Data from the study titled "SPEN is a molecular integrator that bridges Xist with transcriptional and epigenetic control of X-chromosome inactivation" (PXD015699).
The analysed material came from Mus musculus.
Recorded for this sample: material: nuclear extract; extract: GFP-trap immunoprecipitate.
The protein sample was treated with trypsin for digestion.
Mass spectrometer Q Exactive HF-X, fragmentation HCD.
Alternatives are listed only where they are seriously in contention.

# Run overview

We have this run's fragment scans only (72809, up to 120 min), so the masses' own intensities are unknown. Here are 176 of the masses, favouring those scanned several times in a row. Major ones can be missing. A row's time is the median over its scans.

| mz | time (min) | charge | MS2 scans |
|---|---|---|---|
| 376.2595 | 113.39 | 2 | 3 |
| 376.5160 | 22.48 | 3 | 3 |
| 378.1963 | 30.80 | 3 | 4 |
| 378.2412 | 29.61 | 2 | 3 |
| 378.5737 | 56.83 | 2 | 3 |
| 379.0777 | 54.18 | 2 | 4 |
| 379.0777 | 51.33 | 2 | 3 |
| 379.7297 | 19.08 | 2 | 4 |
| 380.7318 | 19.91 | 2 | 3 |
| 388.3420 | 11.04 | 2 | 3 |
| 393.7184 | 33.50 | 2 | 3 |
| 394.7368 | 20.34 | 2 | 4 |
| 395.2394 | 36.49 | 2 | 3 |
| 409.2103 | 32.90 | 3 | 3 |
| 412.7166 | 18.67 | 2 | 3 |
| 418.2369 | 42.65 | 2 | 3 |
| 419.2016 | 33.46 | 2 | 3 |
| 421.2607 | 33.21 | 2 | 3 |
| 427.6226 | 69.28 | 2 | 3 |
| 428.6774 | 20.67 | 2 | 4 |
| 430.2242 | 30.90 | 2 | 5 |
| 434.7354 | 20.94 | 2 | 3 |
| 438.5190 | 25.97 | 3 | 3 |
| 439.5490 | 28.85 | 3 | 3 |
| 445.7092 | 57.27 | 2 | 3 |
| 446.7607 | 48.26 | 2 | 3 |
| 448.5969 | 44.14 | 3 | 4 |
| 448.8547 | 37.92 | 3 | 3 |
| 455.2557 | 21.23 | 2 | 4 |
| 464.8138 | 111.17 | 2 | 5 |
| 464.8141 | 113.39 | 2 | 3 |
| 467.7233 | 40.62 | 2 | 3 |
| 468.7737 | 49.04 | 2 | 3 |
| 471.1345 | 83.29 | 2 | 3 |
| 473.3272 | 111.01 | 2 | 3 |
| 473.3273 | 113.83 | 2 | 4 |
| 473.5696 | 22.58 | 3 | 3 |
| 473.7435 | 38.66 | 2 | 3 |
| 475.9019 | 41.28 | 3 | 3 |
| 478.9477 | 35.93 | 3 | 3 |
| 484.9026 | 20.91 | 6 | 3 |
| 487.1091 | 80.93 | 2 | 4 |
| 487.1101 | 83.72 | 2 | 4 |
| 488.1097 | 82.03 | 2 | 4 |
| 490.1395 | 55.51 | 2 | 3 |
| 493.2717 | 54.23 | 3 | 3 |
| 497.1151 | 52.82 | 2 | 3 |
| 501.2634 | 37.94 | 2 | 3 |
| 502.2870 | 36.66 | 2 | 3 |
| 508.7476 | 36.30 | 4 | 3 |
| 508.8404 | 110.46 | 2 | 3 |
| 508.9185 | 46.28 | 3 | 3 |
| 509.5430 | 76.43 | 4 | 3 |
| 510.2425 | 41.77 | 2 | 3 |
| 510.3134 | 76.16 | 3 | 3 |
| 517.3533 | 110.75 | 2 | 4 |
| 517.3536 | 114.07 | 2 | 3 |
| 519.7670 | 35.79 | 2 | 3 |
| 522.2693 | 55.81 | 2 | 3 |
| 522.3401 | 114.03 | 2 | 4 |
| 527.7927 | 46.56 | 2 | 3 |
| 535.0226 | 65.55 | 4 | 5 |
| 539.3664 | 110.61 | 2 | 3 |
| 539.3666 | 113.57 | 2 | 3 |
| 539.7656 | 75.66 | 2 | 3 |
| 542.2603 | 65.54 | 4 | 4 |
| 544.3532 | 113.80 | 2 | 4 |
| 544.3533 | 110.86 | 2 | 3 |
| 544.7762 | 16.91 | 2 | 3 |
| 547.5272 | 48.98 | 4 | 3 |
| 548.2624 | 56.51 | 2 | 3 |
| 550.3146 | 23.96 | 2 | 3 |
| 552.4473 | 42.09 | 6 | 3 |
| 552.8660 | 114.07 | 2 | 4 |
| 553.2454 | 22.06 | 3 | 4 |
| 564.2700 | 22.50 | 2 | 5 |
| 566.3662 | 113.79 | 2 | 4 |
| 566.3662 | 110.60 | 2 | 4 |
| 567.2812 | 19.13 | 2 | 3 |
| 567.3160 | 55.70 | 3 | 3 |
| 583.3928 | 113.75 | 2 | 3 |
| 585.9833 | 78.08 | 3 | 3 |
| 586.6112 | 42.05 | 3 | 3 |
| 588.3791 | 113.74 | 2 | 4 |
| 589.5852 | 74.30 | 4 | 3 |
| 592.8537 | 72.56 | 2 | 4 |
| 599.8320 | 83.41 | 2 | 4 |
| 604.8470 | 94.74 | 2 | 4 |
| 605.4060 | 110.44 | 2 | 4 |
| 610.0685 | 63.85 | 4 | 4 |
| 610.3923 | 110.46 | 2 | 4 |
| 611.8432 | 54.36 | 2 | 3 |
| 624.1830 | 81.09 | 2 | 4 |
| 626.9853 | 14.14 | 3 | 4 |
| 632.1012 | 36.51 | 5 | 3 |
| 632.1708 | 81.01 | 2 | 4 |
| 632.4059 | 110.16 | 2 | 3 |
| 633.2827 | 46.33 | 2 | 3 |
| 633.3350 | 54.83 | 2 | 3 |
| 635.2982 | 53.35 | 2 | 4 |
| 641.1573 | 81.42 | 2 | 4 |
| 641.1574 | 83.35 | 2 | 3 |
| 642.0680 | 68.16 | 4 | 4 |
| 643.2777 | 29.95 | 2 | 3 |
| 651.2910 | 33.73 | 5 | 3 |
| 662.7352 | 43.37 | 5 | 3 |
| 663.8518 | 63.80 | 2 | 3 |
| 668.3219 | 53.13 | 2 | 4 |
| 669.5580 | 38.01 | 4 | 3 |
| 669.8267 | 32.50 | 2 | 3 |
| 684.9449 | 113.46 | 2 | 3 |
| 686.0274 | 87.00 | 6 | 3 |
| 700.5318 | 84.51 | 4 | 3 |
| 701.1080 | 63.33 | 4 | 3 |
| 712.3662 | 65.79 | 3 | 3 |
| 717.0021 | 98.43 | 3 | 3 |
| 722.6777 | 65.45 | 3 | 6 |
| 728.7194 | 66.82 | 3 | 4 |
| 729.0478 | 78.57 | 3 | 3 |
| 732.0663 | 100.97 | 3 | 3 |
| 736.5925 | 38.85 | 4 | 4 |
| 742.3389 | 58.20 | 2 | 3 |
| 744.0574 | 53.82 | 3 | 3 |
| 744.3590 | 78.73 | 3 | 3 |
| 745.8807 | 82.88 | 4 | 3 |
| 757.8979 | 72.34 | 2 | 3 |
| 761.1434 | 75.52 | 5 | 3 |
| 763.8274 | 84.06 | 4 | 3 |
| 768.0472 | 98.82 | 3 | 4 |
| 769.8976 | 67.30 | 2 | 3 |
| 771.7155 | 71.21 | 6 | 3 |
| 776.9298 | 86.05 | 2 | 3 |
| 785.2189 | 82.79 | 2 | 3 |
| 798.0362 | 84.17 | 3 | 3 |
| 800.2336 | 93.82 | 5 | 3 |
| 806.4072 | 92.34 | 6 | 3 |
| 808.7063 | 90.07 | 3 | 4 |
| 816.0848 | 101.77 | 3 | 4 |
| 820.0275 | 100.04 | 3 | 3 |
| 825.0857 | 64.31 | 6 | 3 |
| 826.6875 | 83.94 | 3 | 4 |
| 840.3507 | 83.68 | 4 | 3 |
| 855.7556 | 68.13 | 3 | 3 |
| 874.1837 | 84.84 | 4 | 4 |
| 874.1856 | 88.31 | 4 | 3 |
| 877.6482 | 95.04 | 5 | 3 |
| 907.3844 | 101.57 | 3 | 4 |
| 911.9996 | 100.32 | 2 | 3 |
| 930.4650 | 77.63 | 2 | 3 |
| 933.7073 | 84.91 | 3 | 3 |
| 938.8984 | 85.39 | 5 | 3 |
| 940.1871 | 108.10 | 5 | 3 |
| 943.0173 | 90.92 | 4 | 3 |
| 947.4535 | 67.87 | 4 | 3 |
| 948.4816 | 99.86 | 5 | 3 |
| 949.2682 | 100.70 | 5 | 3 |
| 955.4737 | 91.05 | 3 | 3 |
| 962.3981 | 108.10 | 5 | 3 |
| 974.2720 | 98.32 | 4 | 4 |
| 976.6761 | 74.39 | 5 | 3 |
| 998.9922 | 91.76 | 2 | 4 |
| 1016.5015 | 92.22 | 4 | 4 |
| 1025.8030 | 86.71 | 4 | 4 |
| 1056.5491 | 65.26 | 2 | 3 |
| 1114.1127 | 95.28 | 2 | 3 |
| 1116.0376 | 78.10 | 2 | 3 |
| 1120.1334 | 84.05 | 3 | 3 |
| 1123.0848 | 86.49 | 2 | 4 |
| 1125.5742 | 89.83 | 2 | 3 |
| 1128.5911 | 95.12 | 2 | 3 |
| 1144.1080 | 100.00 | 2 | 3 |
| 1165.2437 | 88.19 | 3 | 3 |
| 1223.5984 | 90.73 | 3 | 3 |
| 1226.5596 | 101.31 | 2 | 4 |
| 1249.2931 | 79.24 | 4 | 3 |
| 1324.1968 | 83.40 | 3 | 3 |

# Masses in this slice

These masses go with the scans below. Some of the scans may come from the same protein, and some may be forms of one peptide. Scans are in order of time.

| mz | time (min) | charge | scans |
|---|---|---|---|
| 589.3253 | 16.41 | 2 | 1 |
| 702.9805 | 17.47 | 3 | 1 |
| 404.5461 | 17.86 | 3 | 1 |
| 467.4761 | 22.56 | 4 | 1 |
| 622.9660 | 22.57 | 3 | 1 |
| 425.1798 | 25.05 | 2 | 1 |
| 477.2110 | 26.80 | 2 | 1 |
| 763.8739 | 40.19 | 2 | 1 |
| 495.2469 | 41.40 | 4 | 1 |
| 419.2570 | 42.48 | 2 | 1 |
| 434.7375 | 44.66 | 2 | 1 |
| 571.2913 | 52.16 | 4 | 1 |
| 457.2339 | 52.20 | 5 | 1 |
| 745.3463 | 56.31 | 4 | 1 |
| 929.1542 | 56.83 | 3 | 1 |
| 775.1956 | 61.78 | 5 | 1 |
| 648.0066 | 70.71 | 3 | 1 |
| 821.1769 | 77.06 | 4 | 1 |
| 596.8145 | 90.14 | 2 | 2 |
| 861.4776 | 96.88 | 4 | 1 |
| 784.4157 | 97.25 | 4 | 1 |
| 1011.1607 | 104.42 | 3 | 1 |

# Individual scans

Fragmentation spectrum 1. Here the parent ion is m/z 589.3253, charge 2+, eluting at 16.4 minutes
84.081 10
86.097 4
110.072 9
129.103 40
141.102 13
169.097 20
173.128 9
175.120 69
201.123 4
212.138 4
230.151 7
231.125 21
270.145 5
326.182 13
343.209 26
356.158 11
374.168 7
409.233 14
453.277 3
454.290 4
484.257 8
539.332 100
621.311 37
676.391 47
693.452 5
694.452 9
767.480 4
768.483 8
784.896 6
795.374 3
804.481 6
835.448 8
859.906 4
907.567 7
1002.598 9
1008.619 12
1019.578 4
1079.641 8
Labelled peaks: 175.120 y1, 343.209 y3, 539.332 y5, 676.391 y6, 804.481 y7, 1019.578 y10, 374.168 b5, 835.448 b9, 326.182 y3-NH3, 356.158 b5-H2O, 484.257 b6-H2O, 621.311 b7-H2O, 141.102 internal-PA-CO, 169.097 internal-PA, 212.138 internal-TK-H2O, 230.151 internal-TK, 84.081 imm. K-NH3, 110.072 imm. H
Proposed peptide: ASGGTKHPVPAR
Confidence: 0.99

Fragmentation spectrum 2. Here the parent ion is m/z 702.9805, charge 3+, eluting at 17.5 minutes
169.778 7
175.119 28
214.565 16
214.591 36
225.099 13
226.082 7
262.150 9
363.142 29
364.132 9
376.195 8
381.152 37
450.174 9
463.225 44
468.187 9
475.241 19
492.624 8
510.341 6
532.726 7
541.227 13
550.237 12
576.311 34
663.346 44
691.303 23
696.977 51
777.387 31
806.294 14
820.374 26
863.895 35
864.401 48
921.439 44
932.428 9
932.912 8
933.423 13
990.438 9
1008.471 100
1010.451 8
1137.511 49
Labelled peaks: 175.119 y1, 262.150 y2, 376.195 y3, 463.225 y4, 576.311 y5, 663.346 y6, 777.387 y7, 921.439 y9, 1008.471 y10, 1137.511 y11, 820.374 y16++, 863.895 y17++, 932.428 y18++, 381.152 b3, 468.187 b4, 550.237 b10++, 226.082 b2-H2O, 363.142 b3-H2O, 450.174 b4-H2O, 541.227 b10-H2O++, 696.977 parent-H2O+++, 225.099 internal-HS, 864.401 y17++ isotope
Proposed peptide: ENHSSEGTKESGSNSLSNSR
Confidence: 0.99

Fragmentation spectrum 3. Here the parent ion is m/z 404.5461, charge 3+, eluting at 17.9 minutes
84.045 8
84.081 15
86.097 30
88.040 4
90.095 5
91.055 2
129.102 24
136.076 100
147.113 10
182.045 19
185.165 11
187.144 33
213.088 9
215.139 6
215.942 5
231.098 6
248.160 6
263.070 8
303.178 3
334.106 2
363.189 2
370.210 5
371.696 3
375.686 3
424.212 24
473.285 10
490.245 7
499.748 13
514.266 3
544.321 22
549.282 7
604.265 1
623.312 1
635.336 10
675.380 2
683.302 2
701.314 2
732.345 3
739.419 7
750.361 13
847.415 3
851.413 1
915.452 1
Labelled peaks: 147.113 y1, 248.160 y2, 514.266 y4, 739.419 y6, 370.210 y6++, 215.139 b2, 129.102 y1-H2O, 490.245 y8-H2O++, 187.144 a2, 84.045 imm. E-H2O, 84.081 imm. K-NH3, 86.097 imm. L/I
Proposed peptide: TLEEPKHETK
Confidence: 0.98

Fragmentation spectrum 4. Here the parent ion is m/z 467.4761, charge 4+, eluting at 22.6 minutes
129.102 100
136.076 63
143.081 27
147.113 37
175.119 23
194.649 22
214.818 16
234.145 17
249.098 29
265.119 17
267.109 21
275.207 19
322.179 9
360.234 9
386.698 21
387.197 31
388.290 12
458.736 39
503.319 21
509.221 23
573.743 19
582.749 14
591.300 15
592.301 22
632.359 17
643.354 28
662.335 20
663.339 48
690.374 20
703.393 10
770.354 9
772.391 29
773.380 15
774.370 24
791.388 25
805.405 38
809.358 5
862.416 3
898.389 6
Labelled peaks: 147.113 y1, 275.207 y2, 388.290 y3, 194.649 y3++, 503.319 y4, 632.359 y5, 703.393 y6, 267.109 b2, 809.358 b6, 582.749 b9++, 129.102 y1-H2O, 663.339 y11-H2O++, 249.098 b2-H2O, 509.221 b8-H2O++, 573.743 b9-H2O++
Proposed peptide: EHQEREPEEAEDIKK
Confidence: 0.99

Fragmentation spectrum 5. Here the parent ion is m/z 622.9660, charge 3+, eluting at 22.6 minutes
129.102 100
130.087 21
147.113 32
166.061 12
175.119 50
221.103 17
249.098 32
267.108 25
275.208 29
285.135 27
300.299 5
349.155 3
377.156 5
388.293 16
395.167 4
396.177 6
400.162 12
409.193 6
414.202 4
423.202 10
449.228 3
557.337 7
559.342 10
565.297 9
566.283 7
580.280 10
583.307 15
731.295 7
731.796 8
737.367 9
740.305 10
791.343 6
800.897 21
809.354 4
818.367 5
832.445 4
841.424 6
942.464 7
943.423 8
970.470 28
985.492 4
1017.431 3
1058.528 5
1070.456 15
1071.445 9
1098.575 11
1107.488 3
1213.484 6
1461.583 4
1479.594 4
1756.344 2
The same neutral mass as scan 4, in a different charge state and at about the same time. Shared peaks include that scan's b2, b6, y1, y2 and y3.
Labelled peaks: 147.113 y1, 275.208 y2, 388.293 y3, 832.445 y7, 1058.528 y9, 800.897 y13++, 267.108 b2, 395.167 b3, 809.354 b6, 1479.594 b12, 740.305 b12++, 129.102 y1-H2O, 130.087 y1-NH3, 249.098 b2-H2O, 377.156 b3-H2O, 791.343 b6-H2O, 396.177 b6-H2O++, 1017.431 b8-H2O, 1461.583 b12-H2O, 731.295 b12-H2O++, 731.796 b12-NH3++
Proposed peptide: EHQEREPEEAEDIKK
Confidence: 0.99

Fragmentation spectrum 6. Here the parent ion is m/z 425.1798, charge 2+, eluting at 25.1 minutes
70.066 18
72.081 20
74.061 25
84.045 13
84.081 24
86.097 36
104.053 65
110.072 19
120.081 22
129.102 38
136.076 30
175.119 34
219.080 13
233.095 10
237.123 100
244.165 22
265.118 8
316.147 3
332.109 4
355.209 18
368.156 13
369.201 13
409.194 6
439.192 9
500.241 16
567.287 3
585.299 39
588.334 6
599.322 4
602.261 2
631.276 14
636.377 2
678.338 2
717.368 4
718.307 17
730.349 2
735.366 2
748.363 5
Labelled peaks: 175.119 y1, 369.201 y3, 500.241 y4, 631.276 y5, 316.147 y5++, 718.307 y6, 219.080 b2, 332.109 b3-H2O, 104.053 imm. M, 110.072 imm. H
Proposed peptide: MSMMGHR
Confidence: 0.99

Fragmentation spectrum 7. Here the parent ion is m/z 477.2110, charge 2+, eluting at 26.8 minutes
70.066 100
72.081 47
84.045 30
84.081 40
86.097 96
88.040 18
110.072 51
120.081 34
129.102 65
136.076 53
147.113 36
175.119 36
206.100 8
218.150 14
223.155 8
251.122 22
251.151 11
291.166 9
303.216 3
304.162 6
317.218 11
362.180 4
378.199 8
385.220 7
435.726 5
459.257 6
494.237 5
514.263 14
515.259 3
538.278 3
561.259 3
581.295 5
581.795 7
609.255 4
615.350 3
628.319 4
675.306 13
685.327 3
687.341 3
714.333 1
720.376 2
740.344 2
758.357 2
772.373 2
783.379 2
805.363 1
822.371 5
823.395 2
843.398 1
Labelled peaks: 175.119 y1, 304.162 y2, 561.259 y4, 675.306 y5, 822.371 y6, 251.122 a2, 84.045 imm. E-H2O, 120.081 imm. F
Proposed peptide: MFNQEER
Confidence: 0.90

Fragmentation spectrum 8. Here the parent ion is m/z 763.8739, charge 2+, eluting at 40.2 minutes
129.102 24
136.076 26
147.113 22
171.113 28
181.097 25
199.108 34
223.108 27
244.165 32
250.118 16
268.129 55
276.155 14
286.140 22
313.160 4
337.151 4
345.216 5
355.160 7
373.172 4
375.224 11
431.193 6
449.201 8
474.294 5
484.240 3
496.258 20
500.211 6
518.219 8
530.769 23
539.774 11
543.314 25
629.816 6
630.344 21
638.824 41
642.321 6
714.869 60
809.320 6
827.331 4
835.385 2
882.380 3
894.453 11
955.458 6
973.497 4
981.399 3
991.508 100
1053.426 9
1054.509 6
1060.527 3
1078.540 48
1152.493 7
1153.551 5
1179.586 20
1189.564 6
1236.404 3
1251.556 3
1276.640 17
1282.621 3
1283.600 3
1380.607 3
Labelled peaks: 147.113 y1, 244.165 y2, 345.216 y3, 543.314 y5, 630.344 y6, 894.453 y8, 991.508 y9, 496.258 y9++, 1078.540 y10, 539.774 y10++, 1179.586 y11, 1276.640 y12, 638.824 y12++, 449.201 b4, 129.102 y1-H2O, 973.497 y9-H2O, 1060.527 y10-H2O, 530.769 y10-H2O++, 629.816 y12-H2O++, 431.193 b4-H2O, 518.219 b5-H2O, 223.108 a2, 171.113 internal-PT-CO, 181.097 internal-PT-H2O, 199.108 internal-PT, 268.129 internal-SPT-H2O, 286.140 internal-SPT, 373.172 internal-SPTS, 484.240 internal-PTSPT, 136.076 imm. Y
Proposed peptide: YSPTSPTYSPTTPK
Confidence: 0.99

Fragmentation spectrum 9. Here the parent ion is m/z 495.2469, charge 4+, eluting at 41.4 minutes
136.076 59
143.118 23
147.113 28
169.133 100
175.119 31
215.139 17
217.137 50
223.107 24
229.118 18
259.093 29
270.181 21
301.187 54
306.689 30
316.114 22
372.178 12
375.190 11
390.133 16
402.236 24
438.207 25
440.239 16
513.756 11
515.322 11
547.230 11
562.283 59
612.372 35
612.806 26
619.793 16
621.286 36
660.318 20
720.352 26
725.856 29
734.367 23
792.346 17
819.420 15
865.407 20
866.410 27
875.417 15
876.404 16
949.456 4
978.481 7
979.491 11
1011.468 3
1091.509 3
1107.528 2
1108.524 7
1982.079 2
Labelled peaks: 175.119 y1, 440.239 y3, 513.756 y8++, 562.283 y9++, 375.190 y9+++, 612.806 y10++, 725.856 y12++, 875.417 y15++, 229.118 b2, 660.318 b12-NH3++, 316.114 internal-DEA
Proposed peptide: LDEAVPETPLDRSDQHR
Confidence: 0.90
Further peaks fit a co-eluting peptide: LMEEIMSEKENK (3+), giving 147.113 y1, 734.367 y6, 865.407 y7, 1091.509 b9, 1107.528 y9

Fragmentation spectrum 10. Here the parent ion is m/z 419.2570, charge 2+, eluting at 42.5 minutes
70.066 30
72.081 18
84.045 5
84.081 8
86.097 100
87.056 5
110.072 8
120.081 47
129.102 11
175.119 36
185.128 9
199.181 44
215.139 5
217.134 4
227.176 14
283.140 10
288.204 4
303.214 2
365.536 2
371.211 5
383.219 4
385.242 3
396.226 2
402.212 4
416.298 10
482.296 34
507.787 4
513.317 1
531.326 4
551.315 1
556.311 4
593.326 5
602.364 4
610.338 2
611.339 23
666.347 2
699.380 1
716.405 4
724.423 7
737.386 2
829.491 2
Labelled peaks: 185.128 y1, 611.339 y5, 724.423 y6, 227.176 b2, 593.326 y5-H2O, 199.181 a2, 70.066 imm. P, 84.045 imm. E-H2O, 86.097 imm. L/I
Proposed peptide: ILLSPER[Label:13C(6)15N(4)]
Confidence: 0.25

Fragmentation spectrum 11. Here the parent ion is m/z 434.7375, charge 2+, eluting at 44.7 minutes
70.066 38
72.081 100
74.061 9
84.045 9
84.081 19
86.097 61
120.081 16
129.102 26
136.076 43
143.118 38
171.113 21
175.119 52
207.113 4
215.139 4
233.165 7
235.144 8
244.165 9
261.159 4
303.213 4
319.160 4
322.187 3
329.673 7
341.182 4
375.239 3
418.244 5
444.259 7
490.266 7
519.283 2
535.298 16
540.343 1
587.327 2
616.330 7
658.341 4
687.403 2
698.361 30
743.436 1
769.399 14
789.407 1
Labelled peaks: 175.119 y1, 322.187 y2, 535.298 y4, 698.361 y5, 769.399 y6, 171.113 b2, 143.118 a2, 72.081 imm. V, 120.081 imm. F, 136.076 imm. Y
Proposed peptide: VAYVNFR
Confidence: 0.98

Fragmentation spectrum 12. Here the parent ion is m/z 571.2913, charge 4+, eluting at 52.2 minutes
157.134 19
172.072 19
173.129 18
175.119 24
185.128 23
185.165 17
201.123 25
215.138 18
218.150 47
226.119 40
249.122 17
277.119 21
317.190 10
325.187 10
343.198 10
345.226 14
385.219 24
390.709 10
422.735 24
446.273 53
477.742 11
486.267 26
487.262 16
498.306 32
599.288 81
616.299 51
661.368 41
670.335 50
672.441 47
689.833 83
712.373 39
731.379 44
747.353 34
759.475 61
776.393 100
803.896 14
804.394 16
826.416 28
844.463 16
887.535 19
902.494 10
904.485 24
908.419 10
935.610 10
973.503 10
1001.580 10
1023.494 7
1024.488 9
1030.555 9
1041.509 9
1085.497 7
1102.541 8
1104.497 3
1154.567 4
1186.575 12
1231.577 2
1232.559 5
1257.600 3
Labelled peaks: 731.379 y6, 844.463 y7, 422.735 y7++, 973.503 y8, 1102.541 y9, 616.299 y10++, 689.833 y11++, 385.219 b3, 498.306 b4, 661.368 b5, 776.393 b6, 904.485 b7
Proposed peptide: LRDLYDKFEEELGNRQEK
Confidence: 0.99
Further peaks fit a co-eluting peptide: AREAGNINQSLLTLGR (3+), giving 175.119 y1, 345.226 y3, 446.273 y4, 599.288 b6, 672.441 y6, 712.373 b7, 759.475 y7, 826.416 b8, 887.535 y8, 1001.580 y9, 1041.509 b10

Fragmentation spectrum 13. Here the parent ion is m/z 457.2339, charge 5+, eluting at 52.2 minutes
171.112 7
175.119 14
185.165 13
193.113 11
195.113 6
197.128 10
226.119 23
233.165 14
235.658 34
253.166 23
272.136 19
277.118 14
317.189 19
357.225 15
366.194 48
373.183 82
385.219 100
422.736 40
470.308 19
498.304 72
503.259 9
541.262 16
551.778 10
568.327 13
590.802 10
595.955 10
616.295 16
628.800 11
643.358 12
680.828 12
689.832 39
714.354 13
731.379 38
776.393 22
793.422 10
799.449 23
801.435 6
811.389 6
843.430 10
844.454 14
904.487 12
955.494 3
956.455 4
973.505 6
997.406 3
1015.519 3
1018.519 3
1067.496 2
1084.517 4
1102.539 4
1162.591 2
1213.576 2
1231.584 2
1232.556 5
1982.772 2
Same neutral mass as scan 12, at another charge and at about the same time. Recurring here: scan 12's b7, y6, y7, y7++, y8, y9, y10++ and y11++.
Labelled peaks: 731.379 y6, 366.194 y6++, 844.454 y7, 422.736 y7++, 973.505 y8, 1102.539 y9, 551.778 y9++, 1231.584 y10, 616.295 y10++, 689.832 y11++, 811.389 y13++, 541.262 y13+++, 385.219 b3, 193.113 b3++, 498.304 b4, 776.393 b6, 904.487 b7, 590.802 b9++, 714.354 y6-NH3, 955.494 y8-H2O, 1213.576 y10-H2O, 680.828 y11-H2O++, 253.166 b2-NH3, 643.358 b5-H2O, 1162.591 b9-H2O, 357.225 a3, 470.308 a4, 171.112 internal-LG, 272.136 internal-RD, 277.118 internal-FE
Proposed peptide: LRDLYDKFEEELGNRQEK
Confidence: 0.99

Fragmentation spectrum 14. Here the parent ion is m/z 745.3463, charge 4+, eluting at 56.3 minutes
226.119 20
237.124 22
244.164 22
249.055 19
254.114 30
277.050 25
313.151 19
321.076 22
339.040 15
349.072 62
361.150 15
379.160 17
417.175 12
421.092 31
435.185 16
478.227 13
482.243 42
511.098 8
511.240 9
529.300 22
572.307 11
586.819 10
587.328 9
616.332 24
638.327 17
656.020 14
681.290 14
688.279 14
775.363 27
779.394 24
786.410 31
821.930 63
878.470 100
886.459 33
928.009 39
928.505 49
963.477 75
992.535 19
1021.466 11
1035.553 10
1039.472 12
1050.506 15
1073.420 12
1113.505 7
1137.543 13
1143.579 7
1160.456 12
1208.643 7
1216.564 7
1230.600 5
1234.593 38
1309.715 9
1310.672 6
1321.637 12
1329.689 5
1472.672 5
Labelled peaks: 244.164 y2, 529.300 y5, 616.332 y6, 779.394 y7, 963.477 y9, 482.243 y9++, 1050.506 y10, 1137.543 y11, 1234.593 y12, 1321.637 y13, 775.363 b7, 1039.472 b9, 1021.466 b9-H2O, 237.124 a2, 313.151 internal-PQS, 435.185 internal-SPSY
Proposed peptide: YTPQSPTYTPSSPSYSPSSPSYSPTSPK
Confidence: 0.90

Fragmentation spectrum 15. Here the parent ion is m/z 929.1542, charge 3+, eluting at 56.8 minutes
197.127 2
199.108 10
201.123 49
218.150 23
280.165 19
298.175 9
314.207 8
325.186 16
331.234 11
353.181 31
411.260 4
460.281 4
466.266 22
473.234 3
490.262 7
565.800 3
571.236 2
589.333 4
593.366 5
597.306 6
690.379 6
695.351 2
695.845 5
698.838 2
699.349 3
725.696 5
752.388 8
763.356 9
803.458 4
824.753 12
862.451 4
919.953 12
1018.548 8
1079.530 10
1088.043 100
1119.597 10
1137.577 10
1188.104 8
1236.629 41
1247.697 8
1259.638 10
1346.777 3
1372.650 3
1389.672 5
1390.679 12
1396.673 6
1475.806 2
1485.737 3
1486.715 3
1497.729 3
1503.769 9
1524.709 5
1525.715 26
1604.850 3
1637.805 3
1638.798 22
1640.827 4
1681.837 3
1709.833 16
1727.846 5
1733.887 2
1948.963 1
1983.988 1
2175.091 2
Labelled peaks: 490.262 y4, 589.333 y5, 690.379 y6, 803.458 y7, 466.266 y8++, 1018.548 y9, 1119.597 y10, 1247.697 y11, 1346.777 y12, 1475.806 y13, 1604.850 y14, 1733.887 y15, 1948.963 y17, 2175.091 y19, 1088.043 y19++, 1137.577 y20++, 1188.104 y21++, 1236.629 y22++, 824.753 y22+++, 862.451 y23+++, 201.123 b2, 314.207 b3, 411.260 b4, 473.234 y4-NH3, 1079.530 y19-NH3++, 593.366 b6-H2O, 197.127 internal-VP, 199.108 internal-PT, 280.165 internal-PTV-H2O, 298.175 internal-PTV, 571.236 internal-PESQE
Proposed peptide: TVLPTVPESQEEEVKTSQLTVQQSK
Confidence: 0.99

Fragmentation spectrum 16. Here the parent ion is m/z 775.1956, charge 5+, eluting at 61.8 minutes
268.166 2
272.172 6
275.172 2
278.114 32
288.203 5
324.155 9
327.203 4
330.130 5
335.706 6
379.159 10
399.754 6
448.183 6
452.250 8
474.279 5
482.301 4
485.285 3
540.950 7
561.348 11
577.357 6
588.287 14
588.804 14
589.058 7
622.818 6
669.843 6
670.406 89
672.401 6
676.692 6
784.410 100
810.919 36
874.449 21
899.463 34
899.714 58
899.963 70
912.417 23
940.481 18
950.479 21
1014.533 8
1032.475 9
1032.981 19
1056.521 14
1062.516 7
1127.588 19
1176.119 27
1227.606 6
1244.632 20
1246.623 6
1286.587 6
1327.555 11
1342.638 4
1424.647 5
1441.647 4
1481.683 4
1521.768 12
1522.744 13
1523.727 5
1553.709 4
Labelled peaks: 288.203 y2, 474.279 y3, 670.406 y5, 335.706 y5++, 399.754 y6++, 577.357 y9++, 899.963 y14++, 950.479 y15++, 1014.533 y16++, 676.692 y16+++, 1127.588 y18++, 1176.119 y19++, 784.410 y19+++, 278.114 b2, 379.159 b3, 1424.647 b24++, 448.183 b4-H2O, 1286.587 b22-H2O++, 324.155 internal-PPE, 330.130 internal-EAE, 452.250 internal-PPEK
Proposed peptide: NYTSIKEKEAEEVPPEKTEEEEEELLKPVWIR
Confidence: 0.90

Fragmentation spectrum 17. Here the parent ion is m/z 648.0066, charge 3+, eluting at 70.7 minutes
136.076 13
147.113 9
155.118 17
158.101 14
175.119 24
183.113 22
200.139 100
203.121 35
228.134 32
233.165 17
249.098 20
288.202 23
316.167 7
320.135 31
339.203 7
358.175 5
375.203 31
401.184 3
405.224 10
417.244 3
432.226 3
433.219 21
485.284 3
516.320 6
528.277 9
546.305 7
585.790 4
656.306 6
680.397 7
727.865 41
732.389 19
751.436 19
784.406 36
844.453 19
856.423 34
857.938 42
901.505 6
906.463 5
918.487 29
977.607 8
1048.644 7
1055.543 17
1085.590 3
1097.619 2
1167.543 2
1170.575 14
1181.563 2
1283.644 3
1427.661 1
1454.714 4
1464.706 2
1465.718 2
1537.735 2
Labelled peaks: 175.119 y1, 288.202 y2, 417.244 y3, 732.389 y6, 918.487 y8, 1055.543 y9, 528.277 y9++, 1170.575 y10, 585.790 y10++, 1454.714 y13, 727.865 y13++, 784.406 y14++, 857.938 y15++, 228.134 b2, 375.203 b3, 358.175 b3-NH3, 200.139 a2, 432.226 internal-FIGN
Proposed peptide: NLFIGNLDHSVSEVELR
Confidence: 0.99

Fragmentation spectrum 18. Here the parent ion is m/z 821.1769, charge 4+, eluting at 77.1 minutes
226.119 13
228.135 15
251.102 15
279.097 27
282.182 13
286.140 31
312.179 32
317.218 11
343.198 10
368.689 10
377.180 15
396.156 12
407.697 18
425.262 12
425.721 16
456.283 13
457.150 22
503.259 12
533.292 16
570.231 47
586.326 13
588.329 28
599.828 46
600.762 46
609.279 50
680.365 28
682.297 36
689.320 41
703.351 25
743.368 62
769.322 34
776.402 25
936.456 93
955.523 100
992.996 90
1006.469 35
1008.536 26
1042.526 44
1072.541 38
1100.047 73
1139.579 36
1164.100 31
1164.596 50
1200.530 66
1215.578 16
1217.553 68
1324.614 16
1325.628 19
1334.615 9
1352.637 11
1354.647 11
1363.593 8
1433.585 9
Labelled peaks: 226.119 y3++, 368.689 y5++, 936.456 y15++, 992.996 y16++, 1042.526 y17++, 1100.047 y18++, 1164.100 y19++, 776.402 y19+++, 743.368 b6, 955.523 b8, 599.828 b10++, 343.198 internal-TLQ, 456.283 internal-DLVK, 1164.596 y19++ isotope
Proposed peptide: RTLQEDLVKDVLSNAHIQNELEREFER
Confidence: 0.90

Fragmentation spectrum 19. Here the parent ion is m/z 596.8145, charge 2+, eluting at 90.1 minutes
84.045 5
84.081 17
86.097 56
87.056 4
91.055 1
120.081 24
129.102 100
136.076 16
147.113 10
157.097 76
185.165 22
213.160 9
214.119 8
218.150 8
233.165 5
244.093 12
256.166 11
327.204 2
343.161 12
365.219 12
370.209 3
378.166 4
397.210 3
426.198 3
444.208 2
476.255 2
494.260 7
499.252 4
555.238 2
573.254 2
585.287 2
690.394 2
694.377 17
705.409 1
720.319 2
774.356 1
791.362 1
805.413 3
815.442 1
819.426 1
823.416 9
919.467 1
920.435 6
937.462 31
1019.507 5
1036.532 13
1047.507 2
Labelled peaks: nothing assigned
Proposed peptide: unassigned

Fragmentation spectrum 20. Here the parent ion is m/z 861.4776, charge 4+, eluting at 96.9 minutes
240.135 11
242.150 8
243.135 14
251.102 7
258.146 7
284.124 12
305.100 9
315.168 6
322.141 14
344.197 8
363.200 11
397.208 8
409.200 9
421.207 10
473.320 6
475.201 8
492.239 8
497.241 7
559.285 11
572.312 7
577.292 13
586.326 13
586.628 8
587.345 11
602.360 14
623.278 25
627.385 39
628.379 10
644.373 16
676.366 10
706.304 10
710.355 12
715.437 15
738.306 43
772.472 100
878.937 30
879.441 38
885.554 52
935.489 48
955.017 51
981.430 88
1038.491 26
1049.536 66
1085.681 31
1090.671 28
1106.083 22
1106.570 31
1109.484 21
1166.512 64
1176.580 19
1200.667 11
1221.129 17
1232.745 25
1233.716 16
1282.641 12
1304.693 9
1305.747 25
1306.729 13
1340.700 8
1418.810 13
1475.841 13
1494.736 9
Labelled peaks: 473.320 y4, 602.360 y5, 715.437 y6, 772.472 y7, 885.554 y8, 1085.681 y10, 1232.745 y11, 878.937 b16++, 935.489 b17++, 1049.536 b19++, 1106.083 b20++, 1221.129 b22-H2O++, 879.441 b16++ isotope
Proposed peptide: VLSEKDVDPVRTTSNDIVEIFTVLGIEAVRK
Confidence: 0.90

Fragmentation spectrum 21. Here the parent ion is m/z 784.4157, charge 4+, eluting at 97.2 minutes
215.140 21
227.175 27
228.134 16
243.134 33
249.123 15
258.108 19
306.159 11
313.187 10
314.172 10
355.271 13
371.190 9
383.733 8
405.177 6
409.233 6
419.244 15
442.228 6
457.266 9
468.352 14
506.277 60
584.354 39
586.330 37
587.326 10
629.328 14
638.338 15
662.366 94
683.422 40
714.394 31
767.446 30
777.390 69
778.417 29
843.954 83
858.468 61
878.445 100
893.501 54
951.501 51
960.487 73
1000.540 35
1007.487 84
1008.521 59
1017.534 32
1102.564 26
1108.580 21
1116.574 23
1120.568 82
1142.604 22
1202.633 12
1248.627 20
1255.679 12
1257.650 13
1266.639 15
Labelled peaks: 306.159 y2, 419.244 y3, 506.277 y4, 662.366 y6, 777.390 y7, 878.445 y8, 1007.487 y9, 1120.568 y10, 355.271 b3, 468.352 b4, 858.468 b15++, 951.501 b16++, 587.326 y5-H2O, 1102.564 y10-H2O, 215.140 internal-IT, 227.175 internal-II, 243.134 internal-LE, 258.108 internal-QE, 313.187 internal-ALQ, 371.190 internal-LQE, 442.228 internal-ALQE, 457.266 internal-IITE
Proposed peptide: KIIITEDGEFKALQEWILETDGVSLMR
Confidence: 0.90

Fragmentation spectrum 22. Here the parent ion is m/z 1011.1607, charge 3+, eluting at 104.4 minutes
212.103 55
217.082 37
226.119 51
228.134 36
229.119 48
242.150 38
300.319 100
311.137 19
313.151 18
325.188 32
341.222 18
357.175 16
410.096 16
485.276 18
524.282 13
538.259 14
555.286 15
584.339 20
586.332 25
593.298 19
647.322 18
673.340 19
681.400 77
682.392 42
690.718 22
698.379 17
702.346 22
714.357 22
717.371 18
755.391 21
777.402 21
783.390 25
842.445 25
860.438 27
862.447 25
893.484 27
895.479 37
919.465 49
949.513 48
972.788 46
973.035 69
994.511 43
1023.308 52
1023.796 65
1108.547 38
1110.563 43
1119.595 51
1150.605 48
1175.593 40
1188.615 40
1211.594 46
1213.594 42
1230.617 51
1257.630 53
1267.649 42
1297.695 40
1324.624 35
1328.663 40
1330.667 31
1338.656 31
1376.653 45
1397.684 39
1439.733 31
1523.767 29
Labelled peaks: nothing assigned
Proposed peptide: unassigned

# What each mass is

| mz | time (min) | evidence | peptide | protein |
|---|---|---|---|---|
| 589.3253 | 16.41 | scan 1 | ASGGTKHPVPAR | Rbm15b |
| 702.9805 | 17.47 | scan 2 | ENHSSEGTKESGSNSLSNSR | Rbm15b |
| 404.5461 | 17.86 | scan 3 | TLEEPKHETK | Rbm15b |
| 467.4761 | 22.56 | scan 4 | EHQEREPEEAEDIKK | Drosha |
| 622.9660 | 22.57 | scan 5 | EHQEREPEEAEDIKK | Drosha |
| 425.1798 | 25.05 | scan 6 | MSMMGHR | Polr2a |
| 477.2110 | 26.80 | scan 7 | MFNQEER | Bicral |
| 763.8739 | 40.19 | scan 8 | YSPTSPTYSPTTPK | Polr2a |
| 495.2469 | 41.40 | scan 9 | LDEAVPETPLDRSDQHR | Bicral |
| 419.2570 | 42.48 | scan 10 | ILLSPER[Label:13C(6)15N(4)] (only a guess) | Polr2a (or a close relative), if the peptide is right |
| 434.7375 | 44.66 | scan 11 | VAYVNFR | Rbm15b |
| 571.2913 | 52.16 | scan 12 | LRDLYDKFEEELGNRQEK | Drosha |
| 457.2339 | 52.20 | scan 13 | LRDLYDKFEEELGNRQEK | Drosha |
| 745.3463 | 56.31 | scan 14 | YTPQSPTYTPSSPSYSPSSPSYSPTSPK | Polr2a |
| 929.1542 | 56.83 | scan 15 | TVLPTVPESQEEEVKTSQLTVQQSK | Zc3h11a |
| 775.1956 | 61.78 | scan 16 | NYTSIKEKEAEEVPPEKTEEEEEELLKPVWIR | Drosha |
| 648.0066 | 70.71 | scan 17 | NLFIGNLDHSVSEVELR | Rbm15b |
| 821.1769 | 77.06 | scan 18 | RTLQEDLVKDVLSNAHIQNELEREFER | Polr2a |
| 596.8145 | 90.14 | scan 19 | unlabelled | - |
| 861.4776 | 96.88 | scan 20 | VLSEKDVDPVRTTSNDIVEIFTVLGIEAVRK | Polr2a |
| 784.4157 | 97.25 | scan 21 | KIIITEDGEFKALQEWILETDGVSLMR | Polr2a |
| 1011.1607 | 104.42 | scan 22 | unlabelled | - |

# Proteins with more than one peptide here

- Scans 1, 2, 3, 11 and 17: 5 peptides of Putative RNA-binding protein 15B (Rbm15b, Q6PHZ5). These scans cover residues 41-52, 179-185, 334-350, 635-654 and 694-703 of its 887 residues.
- Scans 4, 5, 12, 13 and 16: 3 peptides of Ribonuclease 3 (Drosha, Q5HZJ0). These scans cover residues 382-413, 440-457 and 1359-1373 of its 1373 residues.
- Scans 6, 8, 14, 18, 20 and 21: 6 peptides of DNA-directed RNA polymerase II subunit RPB1 (Polr2a, P08775). These scans cover residues 467-473, 932-958, 1319-1376, 1811-1838 and 1874-1887 of its 1970 residues. Scan 10 may belong here too.
- Scans 7 and 9: 2 peptides of BRD4-interacting chromatin-remodeling complex-associated protein-like (Bicral, Q8CHH5). These scans cover residues 794-800 and 827-843 of its 1074 residues.